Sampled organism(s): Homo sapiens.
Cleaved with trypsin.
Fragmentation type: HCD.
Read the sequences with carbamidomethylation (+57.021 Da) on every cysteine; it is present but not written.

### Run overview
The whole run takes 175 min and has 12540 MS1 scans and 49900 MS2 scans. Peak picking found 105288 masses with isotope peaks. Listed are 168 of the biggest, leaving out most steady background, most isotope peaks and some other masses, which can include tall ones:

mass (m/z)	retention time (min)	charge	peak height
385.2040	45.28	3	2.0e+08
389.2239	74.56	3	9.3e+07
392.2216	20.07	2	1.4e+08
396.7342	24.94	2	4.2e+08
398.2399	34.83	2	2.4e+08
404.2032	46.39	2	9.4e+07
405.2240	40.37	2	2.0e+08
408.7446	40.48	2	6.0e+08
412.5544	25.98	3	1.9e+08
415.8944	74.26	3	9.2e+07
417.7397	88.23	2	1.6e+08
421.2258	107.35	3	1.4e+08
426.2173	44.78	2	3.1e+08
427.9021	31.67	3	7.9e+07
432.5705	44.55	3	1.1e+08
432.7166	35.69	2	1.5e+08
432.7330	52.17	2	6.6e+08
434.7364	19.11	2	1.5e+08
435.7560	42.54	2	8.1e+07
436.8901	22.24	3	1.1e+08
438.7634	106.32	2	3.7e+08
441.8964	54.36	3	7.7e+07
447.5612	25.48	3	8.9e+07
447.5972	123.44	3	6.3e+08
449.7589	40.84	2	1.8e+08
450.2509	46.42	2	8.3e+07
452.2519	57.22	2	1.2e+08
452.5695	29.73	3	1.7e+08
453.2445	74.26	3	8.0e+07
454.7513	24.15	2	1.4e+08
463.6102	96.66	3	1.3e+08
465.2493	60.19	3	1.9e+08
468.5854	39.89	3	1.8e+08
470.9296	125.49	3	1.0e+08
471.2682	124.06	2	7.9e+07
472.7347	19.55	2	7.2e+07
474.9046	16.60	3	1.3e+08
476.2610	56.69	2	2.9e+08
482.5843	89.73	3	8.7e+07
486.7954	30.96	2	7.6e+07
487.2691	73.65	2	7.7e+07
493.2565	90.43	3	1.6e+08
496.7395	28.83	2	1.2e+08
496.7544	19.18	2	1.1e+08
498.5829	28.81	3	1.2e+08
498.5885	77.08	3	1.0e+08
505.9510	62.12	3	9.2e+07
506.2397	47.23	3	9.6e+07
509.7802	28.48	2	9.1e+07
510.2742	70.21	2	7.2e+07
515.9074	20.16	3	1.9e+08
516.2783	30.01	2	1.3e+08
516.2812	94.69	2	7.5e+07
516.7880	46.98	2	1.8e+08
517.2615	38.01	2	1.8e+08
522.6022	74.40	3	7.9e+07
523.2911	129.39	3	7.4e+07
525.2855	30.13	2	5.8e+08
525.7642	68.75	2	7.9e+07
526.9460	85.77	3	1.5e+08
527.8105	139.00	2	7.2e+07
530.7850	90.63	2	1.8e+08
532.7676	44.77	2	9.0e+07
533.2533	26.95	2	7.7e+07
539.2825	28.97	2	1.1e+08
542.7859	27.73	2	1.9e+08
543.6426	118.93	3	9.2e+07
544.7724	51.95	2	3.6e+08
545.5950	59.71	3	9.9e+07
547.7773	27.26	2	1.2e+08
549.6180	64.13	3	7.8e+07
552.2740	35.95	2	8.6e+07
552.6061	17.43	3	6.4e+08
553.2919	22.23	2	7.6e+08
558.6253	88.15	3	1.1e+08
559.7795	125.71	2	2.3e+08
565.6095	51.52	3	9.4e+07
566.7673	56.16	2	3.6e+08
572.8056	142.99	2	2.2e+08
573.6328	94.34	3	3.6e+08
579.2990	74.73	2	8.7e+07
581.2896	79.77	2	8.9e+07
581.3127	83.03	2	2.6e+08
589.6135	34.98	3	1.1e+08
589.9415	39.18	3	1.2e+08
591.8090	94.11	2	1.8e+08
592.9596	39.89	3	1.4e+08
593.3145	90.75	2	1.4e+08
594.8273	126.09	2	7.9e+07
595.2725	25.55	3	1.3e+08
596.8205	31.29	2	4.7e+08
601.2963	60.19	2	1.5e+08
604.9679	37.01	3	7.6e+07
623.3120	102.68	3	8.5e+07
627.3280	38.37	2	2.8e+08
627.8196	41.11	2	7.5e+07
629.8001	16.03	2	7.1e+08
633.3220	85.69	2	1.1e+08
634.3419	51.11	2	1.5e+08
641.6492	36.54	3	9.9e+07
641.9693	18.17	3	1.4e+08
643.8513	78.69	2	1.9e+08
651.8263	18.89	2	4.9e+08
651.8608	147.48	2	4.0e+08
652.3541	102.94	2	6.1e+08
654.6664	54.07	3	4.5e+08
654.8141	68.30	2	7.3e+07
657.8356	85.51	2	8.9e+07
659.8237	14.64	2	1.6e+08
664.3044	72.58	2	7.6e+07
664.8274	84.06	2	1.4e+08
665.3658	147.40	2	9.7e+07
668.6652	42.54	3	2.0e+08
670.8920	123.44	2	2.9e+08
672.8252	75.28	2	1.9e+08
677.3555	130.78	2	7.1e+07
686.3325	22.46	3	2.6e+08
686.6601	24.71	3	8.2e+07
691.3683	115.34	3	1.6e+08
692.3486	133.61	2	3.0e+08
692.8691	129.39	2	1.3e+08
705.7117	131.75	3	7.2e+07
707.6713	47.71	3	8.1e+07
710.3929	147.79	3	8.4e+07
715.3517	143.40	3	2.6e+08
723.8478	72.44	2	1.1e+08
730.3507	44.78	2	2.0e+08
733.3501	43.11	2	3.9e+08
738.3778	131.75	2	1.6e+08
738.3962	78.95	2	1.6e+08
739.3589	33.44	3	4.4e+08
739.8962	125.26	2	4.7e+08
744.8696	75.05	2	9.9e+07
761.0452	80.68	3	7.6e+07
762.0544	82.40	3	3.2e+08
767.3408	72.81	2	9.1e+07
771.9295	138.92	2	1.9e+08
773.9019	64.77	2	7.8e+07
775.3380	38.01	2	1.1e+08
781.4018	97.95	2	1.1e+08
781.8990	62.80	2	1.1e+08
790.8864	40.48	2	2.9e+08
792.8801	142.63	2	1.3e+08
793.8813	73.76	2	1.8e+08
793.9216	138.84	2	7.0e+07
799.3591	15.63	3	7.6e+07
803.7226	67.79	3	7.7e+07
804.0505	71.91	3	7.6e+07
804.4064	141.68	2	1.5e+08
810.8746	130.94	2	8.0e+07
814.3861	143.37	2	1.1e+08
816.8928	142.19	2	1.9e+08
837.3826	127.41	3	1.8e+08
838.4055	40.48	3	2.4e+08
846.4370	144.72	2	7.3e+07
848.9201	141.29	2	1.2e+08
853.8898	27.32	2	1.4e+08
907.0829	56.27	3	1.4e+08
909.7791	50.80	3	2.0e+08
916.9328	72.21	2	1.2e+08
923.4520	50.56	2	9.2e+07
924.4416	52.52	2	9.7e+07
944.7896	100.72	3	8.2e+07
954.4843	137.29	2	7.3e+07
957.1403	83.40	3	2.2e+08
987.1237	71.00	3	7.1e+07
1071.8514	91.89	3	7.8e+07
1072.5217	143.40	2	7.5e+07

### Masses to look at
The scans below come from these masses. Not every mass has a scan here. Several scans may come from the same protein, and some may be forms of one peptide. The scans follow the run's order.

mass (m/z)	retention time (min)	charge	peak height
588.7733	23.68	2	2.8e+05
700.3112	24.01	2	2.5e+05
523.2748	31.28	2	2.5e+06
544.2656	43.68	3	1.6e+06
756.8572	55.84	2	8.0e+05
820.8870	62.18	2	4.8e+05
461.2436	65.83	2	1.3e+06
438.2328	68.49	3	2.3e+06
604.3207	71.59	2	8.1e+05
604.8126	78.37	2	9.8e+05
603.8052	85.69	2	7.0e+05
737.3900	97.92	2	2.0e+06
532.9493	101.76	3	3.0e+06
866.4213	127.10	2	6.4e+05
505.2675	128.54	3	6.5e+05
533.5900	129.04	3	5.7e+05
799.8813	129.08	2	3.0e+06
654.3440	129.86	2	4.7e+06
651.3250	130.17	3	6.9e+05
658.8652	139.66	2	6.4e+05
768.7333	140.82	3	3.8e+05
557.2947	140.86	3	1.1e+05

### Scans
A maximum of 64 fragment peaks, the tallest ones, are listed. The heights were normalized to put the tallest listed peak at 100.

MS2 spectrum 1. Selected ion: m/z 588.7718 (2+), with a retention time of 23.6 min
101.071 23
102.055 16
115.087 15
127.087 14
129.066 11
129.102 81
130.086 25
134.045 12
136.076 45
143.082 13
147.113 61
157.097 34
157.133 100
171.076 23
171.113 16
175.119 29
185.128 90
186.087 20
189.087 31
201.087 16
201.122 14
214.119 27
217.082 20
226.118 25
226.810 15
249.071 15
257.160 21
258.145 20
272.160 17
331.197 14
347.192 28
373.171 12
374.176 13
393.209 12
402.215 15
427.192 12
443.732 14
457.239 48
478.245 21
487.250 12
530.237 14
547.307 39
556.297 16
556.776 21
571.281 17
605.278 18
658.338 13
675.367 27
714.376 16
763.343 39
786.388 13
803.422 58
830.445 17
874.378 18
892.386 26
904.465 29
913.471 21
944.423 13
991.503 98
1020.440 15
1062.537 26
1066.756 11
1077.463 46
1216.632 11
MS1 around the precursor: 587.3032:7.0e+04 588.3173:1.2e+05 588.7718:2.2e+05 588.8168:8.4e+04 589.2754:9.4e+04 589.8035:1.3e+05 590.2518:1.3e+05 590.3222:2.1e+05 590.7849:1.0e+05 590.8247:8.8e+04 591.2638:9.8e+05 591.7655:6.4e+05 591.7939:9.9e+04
ID: VGGAEGTKLDDD
Posterior probability: 99%
Peaks accounted for: 102.06 (Imm-E); 129.10 (a2); 134.05 (y1); 157.10 (b2); 186.09 (internal GGA); 214.12 (b3); 249.07 (y2); 373.17 (y7-H2O 2+); 530.24 (y11-H2O 2+); 605.28 (y5); 763.34 (y7); 874.38 (y8-H2O); 892.39 (y8); 1020.44 (y10); 1077.46 (y11)

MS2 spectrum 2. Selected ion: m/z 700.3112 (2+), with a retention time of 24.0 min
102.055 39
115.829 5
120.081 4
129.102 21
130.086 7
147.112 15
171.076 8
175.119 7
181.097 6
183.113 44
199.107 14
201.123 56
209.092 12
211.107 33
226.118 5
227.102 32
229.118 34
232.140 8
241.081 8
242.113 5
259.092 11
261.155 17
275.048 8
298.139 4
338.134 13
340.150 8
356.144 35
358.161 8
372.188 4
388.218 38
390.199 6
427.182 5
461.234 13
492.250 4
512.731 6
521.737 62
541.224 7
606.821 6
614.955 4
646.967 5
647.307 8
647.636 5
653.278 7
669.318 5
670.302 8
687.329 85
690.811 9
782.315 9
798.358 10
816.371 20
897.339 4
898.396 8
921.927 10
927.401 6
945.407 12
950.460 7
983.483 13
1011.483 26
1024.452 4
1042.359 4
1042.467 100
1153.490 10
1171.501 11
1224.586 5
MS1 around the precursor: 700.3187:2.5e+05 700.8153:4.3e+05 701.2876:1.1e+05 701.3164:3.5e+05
ID: EVEPEEPEAENK
Posterior probability: 99%
Peaks accounted for: 102.06 (a1); 129.10 (y1-H2O); 130.09 (y1-NH3); 147.11 (y1); 199.11 (internal EP-CO); 201.12 (a2); 209.09 (internal EP-H2O); 211.11 (b2-H2O); 227.10 (internal EP); 229.12 (b2); 241.08 (internal EE-H2O); 259.09 (internal EE); 261.16 (y2); 298.14 (internal PEA); 338.13 (internal EPE-H2O); 340.15 (b3-H2O); 356.14 (internal EPE); 358.16 (b3); 372.19 (y3-H2O); 390.20 (y3); 427.18 (internal EPEA); 461.23 (y4); 512.73 (y9-H2O 2+); 521.74 (y9 2+); 541.22 (internal PEAEN); 653.28 (internal PEEPEA); 669.32 (y6-H2O); 670.30 (y6-NH3); 687.33 (y6); 798.36 (y7-H2O); 816.37 (y7); 927.40 (y8-H2O); 945.41 (y8); 1024.45 (y9-H2O); 1042.47 (y9); 1153.49 (y10-H2O); 1171.50 (y10)

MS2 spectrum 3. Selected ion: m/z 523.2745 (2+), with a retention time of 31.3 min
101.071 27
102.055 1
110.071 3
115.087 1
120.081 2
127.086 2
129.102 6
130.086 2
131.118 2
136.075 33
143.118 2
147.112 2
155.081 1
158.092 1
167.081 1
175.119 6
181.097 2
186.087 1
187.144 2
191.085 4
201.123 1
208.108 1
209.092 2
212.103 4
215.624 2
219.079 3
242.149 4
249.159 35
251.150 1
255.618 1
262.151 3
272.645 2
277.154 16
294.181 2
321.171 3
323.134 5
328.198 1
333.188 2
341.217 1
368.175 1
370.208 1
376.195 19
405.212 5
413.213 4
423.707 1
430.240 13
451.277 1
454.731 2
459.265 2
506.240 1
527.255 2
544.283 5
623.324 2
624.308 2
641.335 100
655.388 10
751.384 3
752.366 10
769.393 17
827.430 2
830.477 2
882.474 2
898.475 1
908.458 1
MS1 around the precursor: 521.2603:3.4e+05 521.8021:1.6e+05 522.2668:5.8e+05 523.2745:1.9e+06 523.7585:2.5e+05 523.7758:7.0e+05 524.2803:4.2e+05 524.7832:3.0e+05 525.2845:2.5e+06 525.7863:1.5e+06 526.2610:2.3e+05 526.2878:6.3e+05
ID: YLQPNPASR
Posterior probability: 99%
Peaks accounted for: 101.07 (Imm-Q); 136.08 (Imm-Y); 158.09 (y1-NH3); 175.12 (y1); 212.10 (internal PN); 215.62 (y4 2+); 242.15 (internal LQ); 249.16 (a2); 262.15 (y2); 272.65 (y5 2+); 277.15 (b2); 321.17 (y6 2+); 333.19 (y3); 376.20 (y7-H2O 2+); 405.21 (b3); 413.21 (y4-NH3); 430.24 (y4); 527.26 (y5-NH3); 544.28 (y5); 623.32 (y6-H2O); 624.31 (y6-NH3); 641.34 (y6); 751.38 (y7-H2O); 752.37 (y7-NH3); 769.39 (y7); 882.47 (y8)

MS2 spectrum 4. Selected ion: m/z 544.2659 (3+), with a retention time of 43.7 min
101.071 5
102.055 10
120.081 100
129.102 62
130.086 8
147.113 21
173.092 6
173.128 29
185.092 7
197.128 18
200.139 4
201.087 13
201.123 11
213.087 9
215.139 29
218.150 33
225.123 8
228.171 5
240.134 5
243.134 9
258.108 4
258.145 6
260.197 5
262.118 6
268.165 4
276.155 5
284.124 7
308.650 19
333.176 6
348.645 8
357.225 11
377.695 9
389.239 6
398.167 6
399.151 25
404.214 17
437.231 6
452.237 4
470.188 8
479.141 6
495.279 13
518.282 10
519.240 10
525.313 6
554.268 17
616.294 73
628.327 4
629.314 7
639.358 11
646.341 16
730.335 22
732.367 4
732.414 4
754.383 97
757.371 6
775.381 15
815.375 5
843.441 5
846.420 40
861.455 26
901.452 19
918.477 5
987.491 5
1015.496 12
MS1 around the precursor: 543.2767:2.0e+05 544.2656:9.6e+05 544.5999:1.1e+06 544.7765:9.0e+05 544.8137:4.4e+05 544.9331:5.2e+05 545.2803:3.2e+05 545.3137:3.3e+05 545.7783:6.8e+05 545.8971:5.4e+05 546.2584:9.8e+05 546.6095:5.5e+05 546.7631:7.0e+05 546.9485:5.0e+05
ID: TVRPANDFNPDADAK
Posterior probability: 99%
Peaks accounted for: 120.08 (Imm-F); 129.10 (y1-H2O); 130.09 (y1-NH3); 147.11 (y1); 173.13 (a2); 185.09 (internal PD-CO); 200.14 (y2-H2O); 201.12 (b2); 213.09 (internal PD); 218.15 (y2); 258.11 (internal ADA); 262.12 (internal FN); 284.12 (internal PDA); 308.65 (y6 2+); 333.18 (y3); 357.23 (b3); 377.70 (b7 2+); 398.17 (internal PAND); 399.15 (internal PDAD); 404.21 (y4); 470.19 (internal PDADA); 519.24 (y5); 525.31 (b5); 616.29 (y6); 639.36 (b6); 730.34 (y7); 754.38 (b7); 901.45 (b8); 1015.50 (b9)

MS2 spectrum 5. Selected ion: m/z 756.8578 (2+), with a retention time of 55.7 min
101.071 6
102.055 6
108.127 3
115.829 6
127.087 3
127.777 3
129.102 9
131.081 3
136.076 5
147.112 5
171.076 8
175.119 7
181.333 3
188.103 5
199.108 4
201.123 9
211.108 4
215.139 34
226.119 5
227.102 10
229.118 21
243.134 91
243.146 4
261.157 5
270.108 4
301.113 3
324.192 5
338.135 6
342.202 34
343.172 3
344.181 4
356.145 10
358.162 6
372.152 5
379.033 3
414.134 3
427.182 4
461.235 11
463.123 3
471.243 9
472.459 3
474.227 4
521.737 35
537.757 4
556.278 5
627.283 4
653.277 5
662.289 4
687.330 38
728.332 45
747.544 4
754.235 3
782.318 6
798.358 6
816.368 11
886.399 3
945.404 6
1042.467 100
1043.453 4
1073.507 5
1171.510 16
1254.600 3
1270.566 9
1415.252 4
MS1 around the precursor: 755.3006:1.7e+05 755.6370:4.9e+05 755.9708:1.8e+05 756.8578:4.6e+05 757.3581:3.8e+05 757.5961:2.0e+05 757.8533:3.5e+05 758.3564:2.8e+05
Relative to scan 2, this peptide measures about 113.09 Da heavier. Shared peaks include scan 2's y1, y2, y4, y6, y7, y9, y9 2+ and y10. Moved by the same mass: that scan's b2 to 342.20 (b3 here), b3 to 471.24 (b4 here).
ID: LEVEPEEPEAENK
Posterior probability: 99%
Peaks accounted for: 102.06 (Imm-E); 129.10 (y1-H2O); 147.11 (y1); 199.11 (internal EP-CO); 201.12 (internal EV-CO); 211.11 (internal EV-H2O); 215.14 (a2); 227.10 (internal EP); 229.12 (internal EV); 243.13 (b2); 243.15 (y2-H2O); 261.16 (y2); 324.19 (b3-H2O); 338.14 (internal EPE-H2O); 342.20 (b3); 356.15 (internal EPE); 358.16 (internal EVE); 427.18 (internal EPEA); 461.24 (y4); 471.24 (b4); 521.74 (y9 2+); 627.28 (y11-NH3 2+); 653.28 (internal PEEPEA); 687.33 (y6); 798.36 (y7-H2O); 816.37 (y7); 1042.47 (y9); 1171.51 (y10); 1270.57 (y11)

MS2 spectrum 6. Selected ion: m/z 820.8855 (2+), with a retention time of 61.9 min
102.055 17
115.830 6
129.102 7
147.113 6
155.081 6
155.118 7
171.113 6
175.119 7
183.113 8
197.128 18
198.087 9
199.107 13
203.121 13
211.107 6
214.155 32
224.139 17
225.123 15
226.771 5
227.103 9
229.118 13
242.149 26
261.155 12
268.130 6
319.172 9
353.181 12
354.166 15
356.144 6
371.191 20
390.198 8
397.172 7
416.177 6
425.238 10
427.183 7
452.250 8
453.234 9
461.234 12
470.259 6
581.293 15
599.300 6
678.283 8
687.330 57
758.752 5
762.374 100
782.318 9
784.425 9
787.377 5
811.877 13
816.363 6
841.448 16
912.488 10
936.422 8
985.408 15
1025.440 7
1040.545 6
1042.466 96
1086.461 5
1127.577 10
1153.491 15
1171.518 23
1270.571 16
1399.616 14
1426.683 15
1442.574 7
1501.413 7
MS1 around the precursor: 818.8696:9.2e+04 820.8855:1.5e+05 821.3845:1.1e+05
Compared with scan 5, the neutral mass is about 128.06 Da heavier. The peaks in common include scan 5's y1, y2, y4, y6, y7, y9, y10 and y11. Moved by the same mass: scan 5's b2 to 371.19 (b3 here), b3 to 470.26 (b4 here), b4 to 599.30 (b5 here).
ID: QLEVEPEEPEAENK
Posterior probability: 99%
Peaks accounted for: 102.06 (Imm-E); 129.10 (y1-H2O); 147.11 (y1); 199.11 (internal EP-CO); 211.11 (internal EV-H2O); 214.16 (a2); 224.14 (b2-H2O); 225.12 (b2-NH3); 227.10 (internal EP); 229.12 (internal EV); 242.15 (b2); 261.16 (y2); 353.18 (b3-H2O); 354.17 (b3-NH3); 356.14 (internal EPE); 371.19 (b3); 390.20 (y3); 427.18 (internal EPEA); 452.25 (b4-H2O); 453.23 (b4-NH3); 461.23 (y4); 470.26 (b4); 581.29 (b5-H2O); 599.30 (b5); 687.33 (y6); 811.88 (precursor-H2O 2+); 816.36 (y7); 936.42 (b8-H2O); 1025.44 (y9-NH3); 1042.47 (y9); 1153.49 (y10-H2O); 1171.52 (y10); 1270.57 (y11); 1399.62 (y12)

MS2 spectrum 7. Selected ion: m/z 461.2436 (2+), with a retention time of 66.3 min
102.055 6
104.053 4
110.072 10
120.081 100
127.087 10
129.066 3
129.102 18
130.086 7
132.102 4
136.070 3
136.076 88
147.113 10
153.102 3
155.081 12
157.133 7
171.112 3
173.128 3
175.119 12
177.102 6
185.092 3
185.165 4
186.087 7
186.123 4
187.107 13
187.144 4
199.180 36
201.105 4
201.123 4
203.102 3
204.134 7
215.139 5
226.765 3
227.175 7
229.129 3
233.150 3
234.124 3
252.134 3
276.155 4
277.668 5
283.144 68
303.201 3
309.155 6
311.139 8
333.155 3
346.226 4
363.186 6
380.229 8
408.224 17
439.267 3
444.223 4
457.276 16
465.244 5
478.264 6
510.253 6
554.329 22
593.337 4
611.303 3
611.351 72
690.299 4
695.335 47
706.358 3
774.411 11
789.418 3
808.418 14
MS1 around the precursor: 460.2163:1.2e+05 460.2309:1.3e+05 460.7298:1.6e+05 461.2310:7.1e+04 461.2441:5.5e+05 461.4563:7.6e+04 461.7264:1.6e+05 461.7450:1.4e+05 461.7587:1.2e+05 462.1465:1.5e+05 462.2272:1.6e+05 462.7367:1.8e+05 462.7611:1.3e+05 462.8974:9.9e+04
ID: FYGPPGVGK
Posterior probability: 99%
Peaks accounted for: 120.08 (Imm-F); 127.09 (internal GP-CO); 129.10 (y1-H2O); 130.09 (y1-NH3); 136.08 (Imm-Y); 147.11 (y1); 155.08 (internal GP); 186.12 (y2-H2O); 187.11 (y2-NH3); 204.13 (y2); 252.13 (internal GPP); 277.67 (y6 2+); 283.14 (a2); 303.20 (y3); 309.16 (internal GPPG); 311.14 (b2); 408.22 (internal PPGVG); 457.28 (y5); 554.33 (y6); 611.35 (y7); 774.41 (y8)

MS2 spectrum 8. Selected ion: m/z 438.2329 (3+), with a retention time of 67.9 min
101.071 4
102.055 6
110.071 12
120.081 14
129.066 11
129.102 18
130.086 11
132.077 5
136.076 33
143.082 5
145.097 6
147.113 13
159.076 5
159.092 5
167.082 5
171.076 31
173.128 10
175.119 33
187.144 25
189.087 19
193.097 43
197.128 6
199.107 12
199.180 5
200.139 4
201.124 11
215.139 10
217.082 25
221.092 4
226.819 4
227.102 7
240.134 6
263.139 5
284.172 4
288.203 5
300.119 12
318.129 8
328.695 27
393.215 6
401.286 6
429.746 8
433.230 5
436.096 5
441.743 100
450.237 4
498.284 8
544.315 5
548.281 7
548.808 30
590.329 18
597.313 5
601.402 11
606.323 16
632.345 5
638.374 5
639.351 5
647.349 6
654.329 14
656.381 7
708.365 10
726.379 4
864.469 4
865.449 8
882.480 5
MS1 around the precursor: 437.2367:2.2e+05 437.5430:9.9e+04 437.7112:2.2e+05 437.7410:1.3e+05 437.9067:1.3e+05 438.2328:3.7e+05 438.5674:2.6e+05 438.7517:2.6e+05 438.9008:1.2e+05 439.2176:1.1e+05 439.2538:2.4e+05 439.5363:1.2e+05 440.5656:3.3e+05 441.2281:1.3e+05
ID: TDTIPEPLRDR
Posterior probability: 99%
Peaks accounted for: 102.06 (Imm-E); 175.12 (y1); 187.14 (internal TI-CO); 189.09 (a2); 197.13 (internal TI-H2O); 199.11 (internal PE-CO); 215.14 (internal TI); 217.08 (b2); 227.10 (internal PE); 300.12 (b3-H2O); 318.13 (b3); 328.70 (y5 2+); 393.22 (y6 2+); 433.23 (y7-NH3 2+); 441.74 (y7 2+); 498.28 (y8 2+); 548.81 (y9 2+); 597.31 (y10-H2O 2+); 606.32 (y10 2+); 638.37 (y5-H2O); 639.35 (y5-NH3); 656.38 (y5); 708.37 (internal PEPLRD); 864.47 (y7-H2O); 865.45 (y7-NH3); 882.48 (y7)

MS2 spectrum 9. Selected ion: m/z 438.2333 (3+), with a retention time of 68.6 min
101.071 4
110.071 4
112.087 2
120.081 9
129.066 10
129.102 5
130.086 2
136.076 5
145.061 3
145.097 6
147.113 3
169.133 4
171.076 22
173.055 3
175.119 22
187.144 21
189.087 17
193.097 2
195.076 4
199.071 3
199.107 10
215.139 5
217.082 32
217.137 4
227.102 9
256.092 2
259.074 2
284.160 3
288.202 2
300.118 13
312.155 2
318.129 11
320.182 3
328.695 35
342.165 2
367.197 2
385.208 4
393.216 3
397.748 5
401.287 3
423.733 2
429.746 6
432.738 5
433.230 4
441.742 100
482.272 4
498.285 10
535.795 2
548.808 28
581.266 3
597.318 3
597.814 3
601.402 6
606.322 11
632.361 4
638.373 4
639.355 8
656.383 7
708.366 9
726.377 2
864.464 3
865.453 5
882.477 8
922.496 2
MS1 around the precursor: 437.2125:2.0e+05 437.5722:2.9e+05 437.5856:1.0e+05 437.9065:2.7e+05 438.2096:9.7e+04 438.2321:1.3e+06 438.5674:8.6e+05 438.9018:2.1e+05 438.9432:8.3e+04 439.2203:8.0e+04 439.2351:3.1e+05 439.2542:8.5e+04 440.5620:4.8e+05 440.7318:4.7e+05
Same precursor as scan 8. The peaks in common include scan 8's y5, y5 2+, y6 2+, y7, y7 2+, y8 2+, y9 2+ and y10 2+.
ID: TDTIPEPLRDR
Posterior probability: 99%
Peaks accounted for: 112.09 (Imm-R-NH3); 175.12 (y1); 187.14 (internal TI-CO); 189.09 (a2); 199.07 (b2-H2O); 199.11 (internal PE-CO); 215.14 (internal TI); 217.08 (b2); 227.10 (internal PE); 300.12 (b3-H2O); 318.13 (b3); 320.18 (y5-NH3 2+); 328.70 (y5 2+); 393.22 (y6 2+); 432.74 (y7-H2O 2+); 433.23 (y7-NH3 2+); 441.74 (y7 2+); 482.27 (internal PLRD); 498.29 (y8 2+); 548.81 (y9 2+); 597.32 (y10-H2O 2+); 597.81 (y10-NH3 2+); 606.32 (y10 2+); 638.37 (y5-H2O); 639.36 (y5-NH3); 656.38 (y5); 708.37 (internal PEPLRD); 864.46 (y7-H2O); 865.45 (y7-NH3); 882.48 (y7)

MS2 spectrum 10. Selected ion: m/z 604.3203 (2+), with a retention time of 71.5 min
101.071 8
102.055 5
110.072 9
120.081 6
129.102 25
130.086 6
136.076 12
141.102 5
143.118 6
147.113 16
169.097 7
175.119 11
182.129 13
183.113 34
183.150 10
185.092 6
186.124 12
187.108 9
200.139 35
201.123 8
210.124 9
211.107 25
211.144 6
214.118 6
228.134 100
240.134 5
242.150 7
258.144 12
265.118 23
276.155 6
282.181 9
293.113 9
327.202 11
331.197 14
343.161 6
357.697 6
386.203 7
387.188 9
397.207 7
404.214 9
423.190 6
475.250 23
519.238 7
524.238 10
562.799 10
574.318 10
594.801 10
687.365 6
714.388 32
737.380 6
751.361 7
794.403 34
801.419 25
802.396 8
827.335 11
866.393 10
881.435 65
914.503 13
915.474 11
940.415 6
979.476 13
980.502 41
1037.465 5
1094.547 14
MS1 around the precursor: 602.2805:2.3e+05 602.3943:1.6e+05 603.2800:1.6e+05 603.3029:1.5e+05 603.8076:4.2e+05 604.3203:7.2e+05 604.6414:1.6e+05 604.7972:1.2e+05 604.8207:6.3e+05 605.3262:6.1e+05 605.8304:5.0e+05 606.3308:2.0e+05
ID: INVSGYVAQEK
Posterior probability: 99%
Peaks accounted for: 101.07 (Imm-Q); 102.06 (Imm-E); 129.10 (y1-H2O); 130.09 (y1-NH3); 136.08 (Imm-Y); 147.11 (y1); 169.10 (internal VS-H2O); 186.12 (internal NV-CO); 187.11 (internal VS); 200.14 (a2); 210.12 (b2-H2O); 211.11 (b2-NH3); 214.12 (internal NV); 228.13 (b2); 258.14 (y2-H2O); 276.16 (y2); 327.20 (b3); 386.20 (y3-H2O); 387.19 (y3-NH3); 397.21 (b4-NH3); 404.21 (y3); 475.25 (y4); 574.32 (y5); 737.38 (y6); 794.40 (y7); 881.44 (y8); 980.50 (y9); 1094.55 (y10)

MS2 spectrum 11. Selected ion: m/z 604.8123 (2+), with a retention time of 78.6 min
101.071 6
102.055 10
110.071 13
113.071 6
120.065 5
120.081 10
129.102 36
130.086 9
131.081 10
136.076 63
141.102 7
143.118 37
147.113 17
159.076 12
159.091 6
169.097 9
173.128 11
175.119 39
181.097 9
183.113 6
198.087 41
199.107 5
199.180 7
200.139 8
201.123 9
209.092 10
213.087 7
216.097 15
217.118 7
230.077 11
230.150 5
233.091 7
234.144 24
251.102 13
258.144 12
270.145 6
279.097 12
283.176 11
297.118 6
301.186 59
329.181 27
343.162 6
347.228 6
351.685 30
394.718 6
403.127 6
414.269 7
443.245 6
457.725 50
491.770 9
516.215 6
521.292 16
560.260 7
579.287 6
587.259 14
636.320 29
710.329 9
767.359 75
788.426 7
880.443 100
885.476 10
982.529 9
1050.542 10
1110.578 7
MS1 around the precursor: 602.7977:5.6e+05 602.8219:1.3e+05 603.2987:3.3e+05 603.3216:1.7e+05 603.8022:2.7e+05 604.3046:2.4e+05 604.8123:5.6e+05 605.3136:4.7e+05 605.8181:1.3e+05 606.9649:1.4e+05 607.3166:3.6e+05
ID: ASGIIMDSSISK
Posterior probability: 99%
Peaks accounted for: 129.10 (y1-H2O); 130.09 (y1-NH3); 131.08 (a2); 147.11 (y1); 159.08 (b2); 198.09 (b3-H2O); 216.10 (b3); 217.12 (y2-NH3); 234.14 (y2); 258.14 (internal SGI); 301.19 (a4); 329.18 (b4); 347.23 (y3); 521.29 (y5); 636.32 (y6); 767.36 (y7); 880.44 (y8); 1050.54 (y10)

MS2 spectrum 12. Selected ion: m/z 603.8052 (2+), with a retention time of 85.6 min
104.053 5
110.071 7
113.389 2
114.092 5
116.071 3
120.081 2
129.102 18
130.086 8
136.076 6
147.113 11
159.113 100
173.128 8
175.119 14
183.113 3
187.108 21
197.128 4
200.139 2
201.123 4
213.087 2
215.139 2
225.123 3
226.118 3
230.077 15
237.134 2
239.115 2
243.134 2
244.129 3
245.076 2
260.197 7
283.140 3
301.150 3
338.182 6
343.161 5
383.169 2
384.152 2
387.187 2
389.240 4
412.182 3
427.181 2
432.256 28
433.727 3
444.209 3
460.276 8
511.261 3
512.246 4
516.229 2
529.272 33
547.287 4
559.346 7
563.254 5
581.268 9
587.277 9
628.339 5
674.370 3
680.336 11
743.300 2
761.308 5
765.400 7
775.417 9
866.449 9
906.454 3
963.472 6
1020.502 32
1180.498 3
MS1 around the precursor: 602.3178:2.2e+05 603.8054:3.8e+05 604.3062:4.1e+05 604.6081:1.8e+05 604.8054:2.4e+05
ID: SVGGMTDVAEIK
Posterior probability: 99%
Peaks accounted for: 104.05 (Imm-M); 129.10 (y1-H2O); 130.09 (y1-NH3); 147.11 (y1); 159.11 (a2); 187.11 (b2); 215.14 (internal EI-CO); 225.12 (internal EI-H2O); 226.12 (b3-H2O); 243.13 (internal EI); 244.13 (b3); 260.20 (y2); 283.14 (b4-H2O); 301.15 (b4); 387.19 (internal TDVA); 389.24 (y3); 460.28 (y4); 559.35 (y5); 674.37 (y6); 775.42 (y7); 906.45 (y8); 963.47 (y9); 1020.50 (y10)

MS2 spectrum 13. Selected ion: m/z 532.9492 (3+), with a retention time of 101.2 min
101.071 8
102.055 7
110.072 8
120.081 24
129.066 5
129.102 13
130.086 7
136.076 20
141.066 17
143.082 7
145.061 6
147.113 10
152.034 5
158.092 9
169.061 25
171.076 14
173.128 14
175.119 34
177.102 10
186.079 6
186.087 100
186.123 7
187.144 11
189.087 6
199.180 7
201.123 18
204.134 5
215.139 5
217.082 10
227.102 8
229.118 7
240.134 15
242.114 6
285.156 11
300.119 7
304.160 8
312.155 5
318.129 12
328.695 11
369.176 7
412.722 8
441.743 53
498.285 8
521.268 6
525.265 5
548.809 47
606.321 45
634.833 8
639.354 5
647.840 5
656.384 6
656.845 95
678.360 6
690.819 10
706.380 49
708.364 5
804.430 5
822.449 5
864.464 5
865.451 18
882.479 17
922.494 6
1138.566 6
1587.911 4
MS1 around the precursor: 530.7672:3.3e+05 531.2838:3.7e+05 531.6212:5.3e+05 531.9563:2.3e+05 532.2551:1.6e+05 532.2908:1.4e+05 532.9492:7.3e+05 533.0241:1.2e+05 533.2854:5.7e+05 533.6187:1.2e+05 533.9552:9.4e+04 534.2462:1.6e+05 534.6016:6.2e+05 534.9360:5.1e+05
Relative to scan 9, this peptide measures about 284.15 Da heavier. Shared peaks include that scan's y1, y5, y5 2+, y7, y7 2+, y8 2+, y9 2+ and y10 2+.
ID: ANVTDTIPEPLRDR
Posterior probability: 99%
Peaks accounted for: 102.06 (Imm-E); 158.09 (a2); 169.06 (b2-NH3); 173.13 (internal VT-CO); 175.12 (y1); 186.09 (b2); 187.14 (internal TI-CO); 189.09 (internal TD-CO); 201.12 (internal VT); 215.14 (internal TI); 217.08 (internal TD); 227.10 (internal PE); 285.16 (b3); 300.12 (internal TDT-H2O); 318.13 (internal TDT); 328.70 (y5 2+); 369.18 (b4-NH3); 441.74 (y7 2+); 498.29 (y8 2+); 548.81 (y9 2+); 606.32 (y10 2+); 639.35 (y5-NH3); 647.84 (y11-H2O 2+); 656.38 (y5); 656.85 (y11 2+); 706.38 (y12 2+); 708.36 (internal PEPLRD); 864.46 (y7-H2O); 865.45 (y7-NH3); 882.48 (y7)

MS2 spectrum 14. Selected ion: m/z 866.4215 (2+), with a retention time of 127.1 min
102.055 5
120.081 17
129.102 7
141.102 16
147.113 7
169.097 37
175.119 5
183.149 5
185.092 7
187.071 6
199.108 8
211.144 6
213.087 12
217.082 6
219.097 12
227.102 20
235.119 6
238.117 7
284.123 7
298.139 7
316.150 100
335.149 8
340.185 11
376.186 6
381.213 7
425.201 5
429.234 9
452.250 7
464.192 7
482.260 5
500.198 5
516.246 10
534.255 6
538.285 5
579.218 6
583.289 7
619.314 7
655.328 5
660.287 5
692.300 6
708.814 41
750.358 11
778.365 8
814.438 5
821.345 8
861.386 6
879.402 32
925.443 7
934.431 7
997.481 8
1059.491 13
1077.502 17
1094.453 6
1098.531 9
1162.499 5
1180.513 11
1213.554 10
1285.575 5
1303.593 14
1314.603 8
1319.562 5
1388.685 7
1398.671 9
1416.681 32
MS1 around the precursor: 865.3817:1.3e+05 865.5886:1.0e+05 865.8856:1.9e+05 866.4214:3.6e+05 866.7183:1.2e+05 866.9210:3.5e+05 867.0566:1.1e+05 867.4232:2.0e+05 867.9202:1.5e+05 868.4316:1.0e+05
ID: HPAELAMEPTPELPAE
Posterior probability: 90%
Peaks accounted for: 102.06 (Imm-E); 219.10 (y2); 235.12 (b2); 298.14 (y3-H2O); 316.15 (y3); 340.19 (internal PEL); 425.20 (internal EPTP); 429.23 (y4); 482.26 (internal PAELA); 538.29 (internal PTPEL); 619.31 (b6); 655.33 (y6); 750.36 (b7); 861.39 (b8-H2O); 879.40 (b8); 1059.49 (b10-H2O); 1077.50 (b10); 1285.58 (b12-H2O); 1303.59 (b12); 1388.69 (a13); 1398.67 (b13-H2O); 1416.68 (b13)

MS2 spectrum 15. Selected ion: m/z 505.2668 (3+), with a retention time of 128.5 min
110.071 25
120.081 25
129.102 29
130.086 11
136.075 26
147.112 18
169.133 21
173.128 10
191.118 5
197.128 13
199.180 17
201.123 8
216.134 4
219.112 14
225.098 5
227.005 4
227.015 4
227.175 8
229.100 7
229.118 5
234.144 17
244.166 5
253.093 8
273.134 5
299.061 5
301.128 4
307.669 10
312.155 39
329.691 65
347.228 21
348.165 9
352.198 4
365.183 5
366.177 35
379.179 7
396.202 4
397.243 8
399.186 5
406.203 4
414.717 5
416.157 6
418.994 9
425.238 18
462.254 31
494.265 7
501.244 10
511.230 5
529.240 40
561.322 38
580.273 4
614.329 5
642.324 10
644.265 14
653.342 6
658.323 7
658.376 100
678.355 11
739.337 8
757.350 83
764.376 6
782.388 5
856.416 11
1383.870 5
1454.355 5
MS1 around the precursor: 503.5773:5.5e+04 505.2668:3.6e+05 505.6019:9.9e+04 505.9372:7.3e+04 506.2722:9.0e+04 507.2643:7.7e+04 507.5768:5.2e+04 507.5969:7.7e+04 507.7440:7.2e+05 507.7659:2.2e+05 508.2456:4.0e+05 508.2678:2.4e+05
ID: LDHYLDVPVDLSK
Posterior probability: 99%
Peaks accounted for: 110.07 (Imm-H); 129.10 (y1-H2O); 130.09 (y1-NH3); 136.08 (Imm-Y); 147.11 (y1); 169.13 (internal VP-CO); 197.13 (internal VP); 201.12 (a2); 216.13 (y2-H2O); 225.10 (internal DH-CO); 229.12 (b2); 234.14 (y2); 253.09 (internal DH); 273.13 (internal HY-CO); 301.13 (internal HY); 312.16 (internal DVP); 329.69 (y6 2+); 347.23 (y3); 348.17 (b3-H2O); 366.18 (b3); 379.18 (b6 2+); 416.16 (internal DHY); 425.24 (internal LDVP); 462.25 (y4); 501.24 (a4); 511.23 (b4-H2O); 529.24 (b4); 561.32 (y5); 614.33 (a5); 642.32 (b5); 658.38 (y6); 739.34 (b6-H2O); 757.35 (b6); 856.42 (b7)

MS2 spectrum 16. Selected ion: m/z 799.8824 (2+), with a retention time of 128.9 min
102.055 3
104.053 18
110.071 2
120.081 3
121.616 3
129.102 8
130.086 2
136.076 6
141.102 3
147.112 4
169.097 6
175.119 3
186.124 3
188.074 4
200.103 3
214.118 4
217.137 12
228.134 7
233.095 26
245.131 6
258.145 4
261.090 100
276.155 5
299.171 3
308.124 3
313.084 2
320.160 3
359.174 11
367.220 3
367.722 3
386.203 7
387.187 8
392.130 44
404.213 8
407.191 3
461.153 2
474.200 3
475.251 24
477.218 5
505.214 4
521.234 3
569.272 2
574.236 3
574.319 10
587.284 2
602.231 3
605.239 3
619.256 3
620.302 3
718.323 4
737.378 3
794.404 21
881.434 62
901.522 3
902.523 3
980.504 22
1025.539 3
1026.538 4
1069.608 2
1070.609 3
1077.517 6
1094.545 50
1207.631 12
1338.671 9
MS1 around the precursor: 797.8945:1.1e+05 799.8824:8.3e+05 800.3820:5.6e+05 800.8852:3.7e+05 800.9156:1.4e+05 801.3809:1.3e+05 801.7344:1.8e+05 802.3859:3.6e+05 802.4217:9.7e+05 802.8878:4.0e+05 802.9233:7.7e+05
Against scan 10, this peptide measures about 391.12 Da heavier. Recurring here: scan 10's y3, y4, y5, y6, y7, y8, y9 and y10. Moved by the same mass: that scan's b2 to 619.26 (b5 here), b3 to 718.32 (b6 here).
ID: MEMINVSGYVAQEK
Posterior probability: 99%
Peaks accounted for: 102.06 (Imm-E); 104.05 (Imm-M); 129.10 (y1-H2O); 130.09 (y1-NH3); 136.08 (Imm-Y); 147.11 (y1); 186.12 (internal NV-CO); 200.10 (internal AQ); 214.12 (internal NV); 217.14 (internal MI-CO); 228.13 (internal IN); 233.10 (a2); 245.13 (internal MI); 258.15 (y2-H2O); 261.09 (b2); 276.16 (y2); 299.17 (internal VAQ); 308.12 (internal SGY); 320.16 (internal GYV); 359.17 (internal MIN); 386.20 (y3-H2O); 387.19 (y3-NH3); 392.13 (b3); 404.21 (y3); 407.19 (internal VSGY); 475.25 (y4); 477.22 (a4); 505.21 (b4); 574.32 (y5); 602.23 (b5-NH3); 619.26 (b5); 718.32 (b6); 737.38 (y6); 794.40 (y7); 881.43 (y8); 980.50 (y9); 1077.52 (y10-NH3); 1094.55 (y10); 1207.63 (y11); 1338.67 (y12)

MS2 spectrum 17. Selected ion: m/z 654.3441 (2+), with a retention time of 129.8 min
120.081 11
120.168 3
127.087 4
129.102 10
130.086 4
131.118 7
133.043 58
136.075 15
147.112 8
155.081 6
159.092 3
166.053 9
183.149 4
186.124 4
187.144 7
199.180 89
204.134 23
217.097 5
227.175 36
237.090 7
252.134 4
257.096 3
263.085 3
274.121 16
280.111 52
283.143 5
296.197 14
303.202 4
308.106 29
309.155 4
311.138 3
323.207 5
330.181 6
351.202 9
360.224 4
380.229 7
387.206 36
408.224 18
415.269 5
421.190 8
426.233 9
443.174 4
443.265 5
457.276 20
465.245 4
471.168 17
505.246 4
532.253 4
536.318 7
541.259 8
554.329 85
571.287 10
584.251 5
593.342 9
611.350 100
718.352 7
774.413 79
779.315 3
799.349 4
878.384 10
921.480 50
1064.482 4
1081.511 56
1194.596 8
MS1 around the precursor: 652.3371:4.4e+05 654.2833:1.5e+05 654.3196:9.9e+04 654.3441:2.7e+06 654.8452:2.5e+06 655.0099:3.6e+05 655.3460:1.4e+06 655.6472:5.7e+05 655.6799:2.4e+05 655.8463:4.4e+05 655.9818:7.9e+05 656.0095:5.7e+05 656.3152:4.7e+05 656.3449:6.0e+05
Against scan 7, this peptide measures about 386.20 Da heavier. The peaks in common include scan 7's y1, y2, y3, y5, y6, y7 and y8.
ID: ILCFYGPPGVGK
Posterior probability: 99%
Peaks accounted for: 120.08 (Imm-F); 127.09 (internal GP-CO); 129.10 (y1-H2O); 130.09 (y1-NH3); 133.04 (Imm-C(cam)); 136.08 (Imm-Y); 147.11 (y1); 155.08 (internal GP); 186.12 (y2-H2O); 199.18 (a2); 204.13 (y2); 227.18 (b2); 252.13 (internal GPP); 274.12 (internal LC); 280.11 (internal CF-CO); 283.14 (internal FY-CO); 303.20 (y3); 308.11 (internal CF); 309.16 (internal GPPG); 311.14 (internal FY); 351.20 (internal PPGV); 360.22 (y4); 387.21 (b3); 408.22 (internal PPGVG); 421.19 (internal LCF); 457.28 (y5); 471.17 (internal CFY); 541.26 (y10 2+); 554.33 (y6); 584.25 (internal LCFY); 611.35 (y7); 774.41 (y8); 921.48 (y9); 1064.48 (y10-NH3); 1081.51 (y10); 1194.60 (y11)

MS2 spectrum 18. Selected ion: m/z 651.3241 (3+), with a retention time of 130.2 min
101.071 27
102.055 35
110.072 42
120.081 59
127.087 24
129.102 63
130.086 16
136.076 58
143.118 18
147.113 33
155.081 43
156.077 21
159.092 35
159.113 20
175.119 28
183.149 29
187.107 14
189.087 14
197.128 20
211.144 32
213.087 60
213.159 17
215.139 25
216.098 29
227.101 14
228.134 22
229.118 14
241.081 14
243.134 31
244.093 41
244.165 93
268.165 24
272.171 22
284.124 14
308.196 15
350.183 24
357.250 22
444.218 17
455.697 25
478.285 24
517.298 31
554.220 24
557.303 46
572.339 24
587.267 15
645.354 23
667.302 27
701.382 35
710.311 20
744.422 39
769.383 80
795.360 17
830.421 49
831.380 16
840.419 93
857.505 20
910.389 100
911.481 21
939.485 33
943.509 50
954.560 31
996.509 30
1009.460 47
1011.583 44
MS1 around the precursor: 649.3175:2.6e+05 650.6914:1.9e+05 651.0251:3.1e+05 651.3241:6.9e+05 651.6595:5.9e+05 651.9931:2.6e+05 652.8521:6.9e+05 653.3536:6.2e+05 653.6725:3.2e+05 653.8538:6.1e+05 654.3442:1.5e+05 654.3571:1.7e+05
ID: AESHELQDVLEETNIPK
Posterior probability: 99%
Peaks accounted for: 101.07 (Imm-Q); 102.06 (Imm-E); 110.07 (Imm-H); 129.10 (y1-H2O); 130.09 (y1-NH3); 147.11 (y1); 244.17 (y2); 357.25 (y3); 455.70 (b8 2+); 554.22 (b5); 572.34 (y5); 667.30 (b6); 701.38 (y6); 795.36 (b7); 830.42 (y7); 910.39 (b8); 943.51 (y8); 1009.46 (b9)

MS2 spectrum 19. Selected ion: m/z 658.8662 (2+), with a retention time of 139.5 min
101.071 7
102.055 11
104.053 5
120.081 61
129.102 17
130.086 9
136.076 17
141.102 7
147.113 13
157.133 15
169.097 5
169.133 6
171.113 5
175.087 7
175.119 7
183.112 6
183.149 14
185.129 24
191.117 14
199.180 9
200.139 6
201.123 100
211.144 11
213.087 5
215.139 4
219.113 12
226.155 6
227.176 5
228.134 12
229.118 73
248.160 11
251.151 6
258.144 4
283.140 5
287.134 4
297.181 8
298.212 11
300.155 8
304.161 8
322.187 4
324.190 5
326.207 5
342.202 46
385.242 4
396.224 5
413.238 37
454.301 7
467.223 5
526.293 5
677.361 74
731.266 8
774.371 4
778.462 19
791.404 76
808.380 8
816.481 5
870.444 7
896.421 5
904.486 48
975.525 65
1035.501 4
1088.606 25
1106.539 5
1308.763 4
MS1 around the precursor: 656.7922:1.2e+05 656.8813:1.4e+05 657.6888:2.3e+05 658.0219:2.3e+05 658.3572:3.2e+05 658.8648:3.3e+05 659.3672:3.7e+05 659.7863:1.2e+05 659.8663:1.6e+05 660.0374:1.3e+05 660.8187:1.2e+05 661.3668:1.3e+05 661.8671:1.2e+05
ID: DIIALNPLYRE
Posterior probability: 99%
Peaks accounted for: 102.06 (Imm-E); 136.08 (Imm-Y); 157.13 (internal IA-CO); 183.15 (internal PL-CO); 185.13 (internal IA); 199.18 (internal II-CO); 200.14 (internal LN-CO); 201.12 (a2); 211.14 (internal PL); 227.18 (internal II); 228.13 (internal LN); 229.12 (b2); 287.13 (y2-NH3); 298.21 (internal IIA); 304.16 (y2); 324.19 (b3-H2O); 342.20 (b3); 385.24 (a4); 396.22 (internal ALNP); 413.24 (b4); 467.22 (y3); 677.36 (y5); 774.37 (y6-NH3); 791.40 (y6); 904.49 (y7); 975.53 (y8); 1088.61 (y9)

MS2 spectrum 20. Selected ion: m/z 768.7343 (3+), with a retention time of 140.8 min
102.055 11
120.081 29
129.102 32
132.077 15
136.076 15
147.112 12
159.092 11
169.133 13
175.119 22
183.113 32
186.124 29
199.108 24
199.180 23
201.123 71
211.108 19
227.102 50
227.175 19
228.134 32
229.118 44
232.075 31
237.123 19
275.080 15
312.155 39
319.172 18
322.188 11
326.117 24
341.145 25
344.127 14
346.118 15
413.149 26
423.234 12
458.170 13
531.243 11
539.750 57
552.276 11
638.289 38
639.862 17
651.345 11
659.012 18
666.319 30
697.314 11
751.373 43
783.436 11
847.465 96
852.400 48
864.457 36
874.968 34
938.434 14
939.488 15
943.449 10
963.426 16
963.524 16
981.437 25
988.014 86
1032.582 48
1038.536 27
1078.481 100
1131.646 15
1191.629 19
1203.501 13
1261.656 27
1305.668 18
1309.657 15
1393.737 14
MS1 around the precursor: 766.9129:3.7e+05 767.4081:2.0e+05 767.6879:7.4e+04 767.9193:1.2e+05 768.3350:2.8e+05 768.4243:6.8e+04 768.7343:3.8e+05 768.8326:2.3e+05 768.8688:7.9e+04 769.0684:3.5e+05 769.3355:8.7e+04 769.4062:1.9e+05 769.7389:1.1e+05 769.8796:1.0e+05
ID: EVTPENLQDFVGKPVFTVER
Posterior probability: 99%
Peaks accounted for: 102.06 (a1); 120.08 (Imm-F); 175.12 (y1); 201.12 (a2); 211.11 (b2-H2O); 229.12 (b2); 312.16 (b3-H2O); 341.15 (internal PEN); 639.86 (y11 2+); 651.35 (y5); 659.01 (y17 3+); 697.31 (internal PENLQD); 847.47 (y7); 874.97 (y15 2+); 939.49 (y16 2+); 988.01 (y17 2+); 1032.58 (y9); 1038.54 (y18 2+); 1131.65 (y10); 1393.74 (y12)

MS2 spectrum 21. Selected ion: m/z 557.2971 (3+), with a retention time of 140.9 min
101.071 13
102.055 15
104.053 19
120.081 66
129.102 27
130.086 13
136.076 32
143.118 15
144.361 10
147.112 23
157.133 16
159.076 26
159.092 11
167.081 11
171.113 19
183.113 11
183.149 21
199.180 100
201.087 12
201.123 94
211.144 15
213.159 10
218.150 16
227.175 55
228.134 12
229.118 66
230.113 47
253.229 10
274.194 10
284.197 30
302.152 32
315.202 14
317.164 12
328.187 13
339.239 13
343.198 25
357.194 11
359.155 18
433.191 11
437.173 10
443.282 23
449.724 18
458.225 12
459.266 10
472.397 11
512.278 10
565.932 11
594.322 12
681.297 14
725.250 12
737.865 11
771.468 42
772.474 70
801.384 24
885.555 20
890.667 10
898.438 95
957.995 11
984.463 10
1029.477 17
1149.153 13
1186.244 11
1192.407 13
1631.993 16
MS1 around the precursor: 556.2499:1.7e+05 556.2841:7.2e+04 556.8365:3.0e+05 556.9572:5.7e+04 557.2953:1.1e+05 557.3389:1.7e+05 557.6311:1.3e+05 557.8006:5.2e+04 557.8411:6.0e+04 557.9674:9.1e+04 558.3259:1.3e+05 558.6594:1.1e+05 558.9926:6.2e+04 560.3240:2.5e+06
ID: LILGLMMPPAHYDAK
Posterior probability: 90%
Peaks accounted for: 104.05 (Imm-M); 129.10 (y1-H2O); 130.09 (y1-NH3); 136.08 (Imm-Y); 147.11 (y1); 199.18 (a2); 201.12 (y2-NH3); 218.15 (y2); 227.18 (b2); 284.20 (internal ILG); 302.15 (internal GLM); 433.19 (internal GLMM); 449.72 (y8 2+); 681.30 (internal PPAHYD); 801.38 (y7); 898.44 (y8); 1029.48 (y9)

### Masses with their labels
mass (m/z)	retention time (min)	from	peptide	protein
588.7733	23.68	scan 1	VGGAEGTKLDDD	SH3GL2 (or a close relative)
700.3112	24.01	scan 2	EVEPEEPEAENK	LONP1
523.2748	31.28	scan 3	YLQPNPASR	SH3GL2 (or a close relative)
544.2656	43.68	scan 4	TVRPANDFNPDADAK	ANXA6
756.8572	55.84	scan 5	LEVEPEEPEAENK	LONP1
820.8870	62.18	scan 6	QLEVEPEEPEAENK	LONP1
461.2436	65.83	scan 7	FYGPPGVGK	LONP1
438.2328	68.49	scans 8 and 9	TDTIPEPLRDR	LONP1
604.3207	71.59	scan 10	INVSGYVAQEK	LONP1
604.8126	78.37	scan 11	ASGIIMDSSISK	STX1A
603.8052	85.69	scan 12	SVGGMTDVAEIK	LONP1
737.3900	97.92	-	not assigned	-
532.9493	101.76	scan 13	ANVTDTIPEPLRDR	LONP1
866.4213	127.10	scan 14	HPAELAMEPTPELPAE	LONP1
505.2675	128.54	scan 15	LDHYLDVPVDLSK	LONP1
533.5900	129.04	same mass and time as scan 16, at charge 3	MEMINVSGYVAQEK	LONP1
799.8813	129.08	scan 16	MEMINVSGYVAQEK	LONP1
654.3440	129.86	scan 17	ILCFYGPPGVGK	LONP1
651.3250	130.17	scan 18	AESHELQDVLEETNIPK	LONP1
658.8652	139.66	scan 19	DIIALNPLYRE	LONP1
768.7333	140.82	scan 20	EVTPENLQDFVGKPVFTVER	LONP1
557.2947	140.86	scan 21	LILGLMMPPAHYDAK	ANXA6

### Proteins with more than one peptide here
- Scans 1 and 3: 2 peptides of Endophilin-A1 (SH3GL2, Q99962). These scans cover residues 21-32 and 57-65 of its 352 residues. Each could also come from a close relative.
- Scans 2, 5, 6, 7, 8, 9, 10, 12, 13, 14, 15, 16, 17, 18, 19 and 20: 15 peptides of Lon protease homolog, mitochondrial (LONP1, P36776). These scans cover residues 219-232, 254-269, 302-312, 341-357, 518-529, 548-559, 620-632, 639-666 and 736-755 of its 959 residues.
- Scans 4 and 21: 2 peptides of Annexin A6 (ANXA6, P08133). These scans cover residues 356-370 and 428-442 of its 673 residues.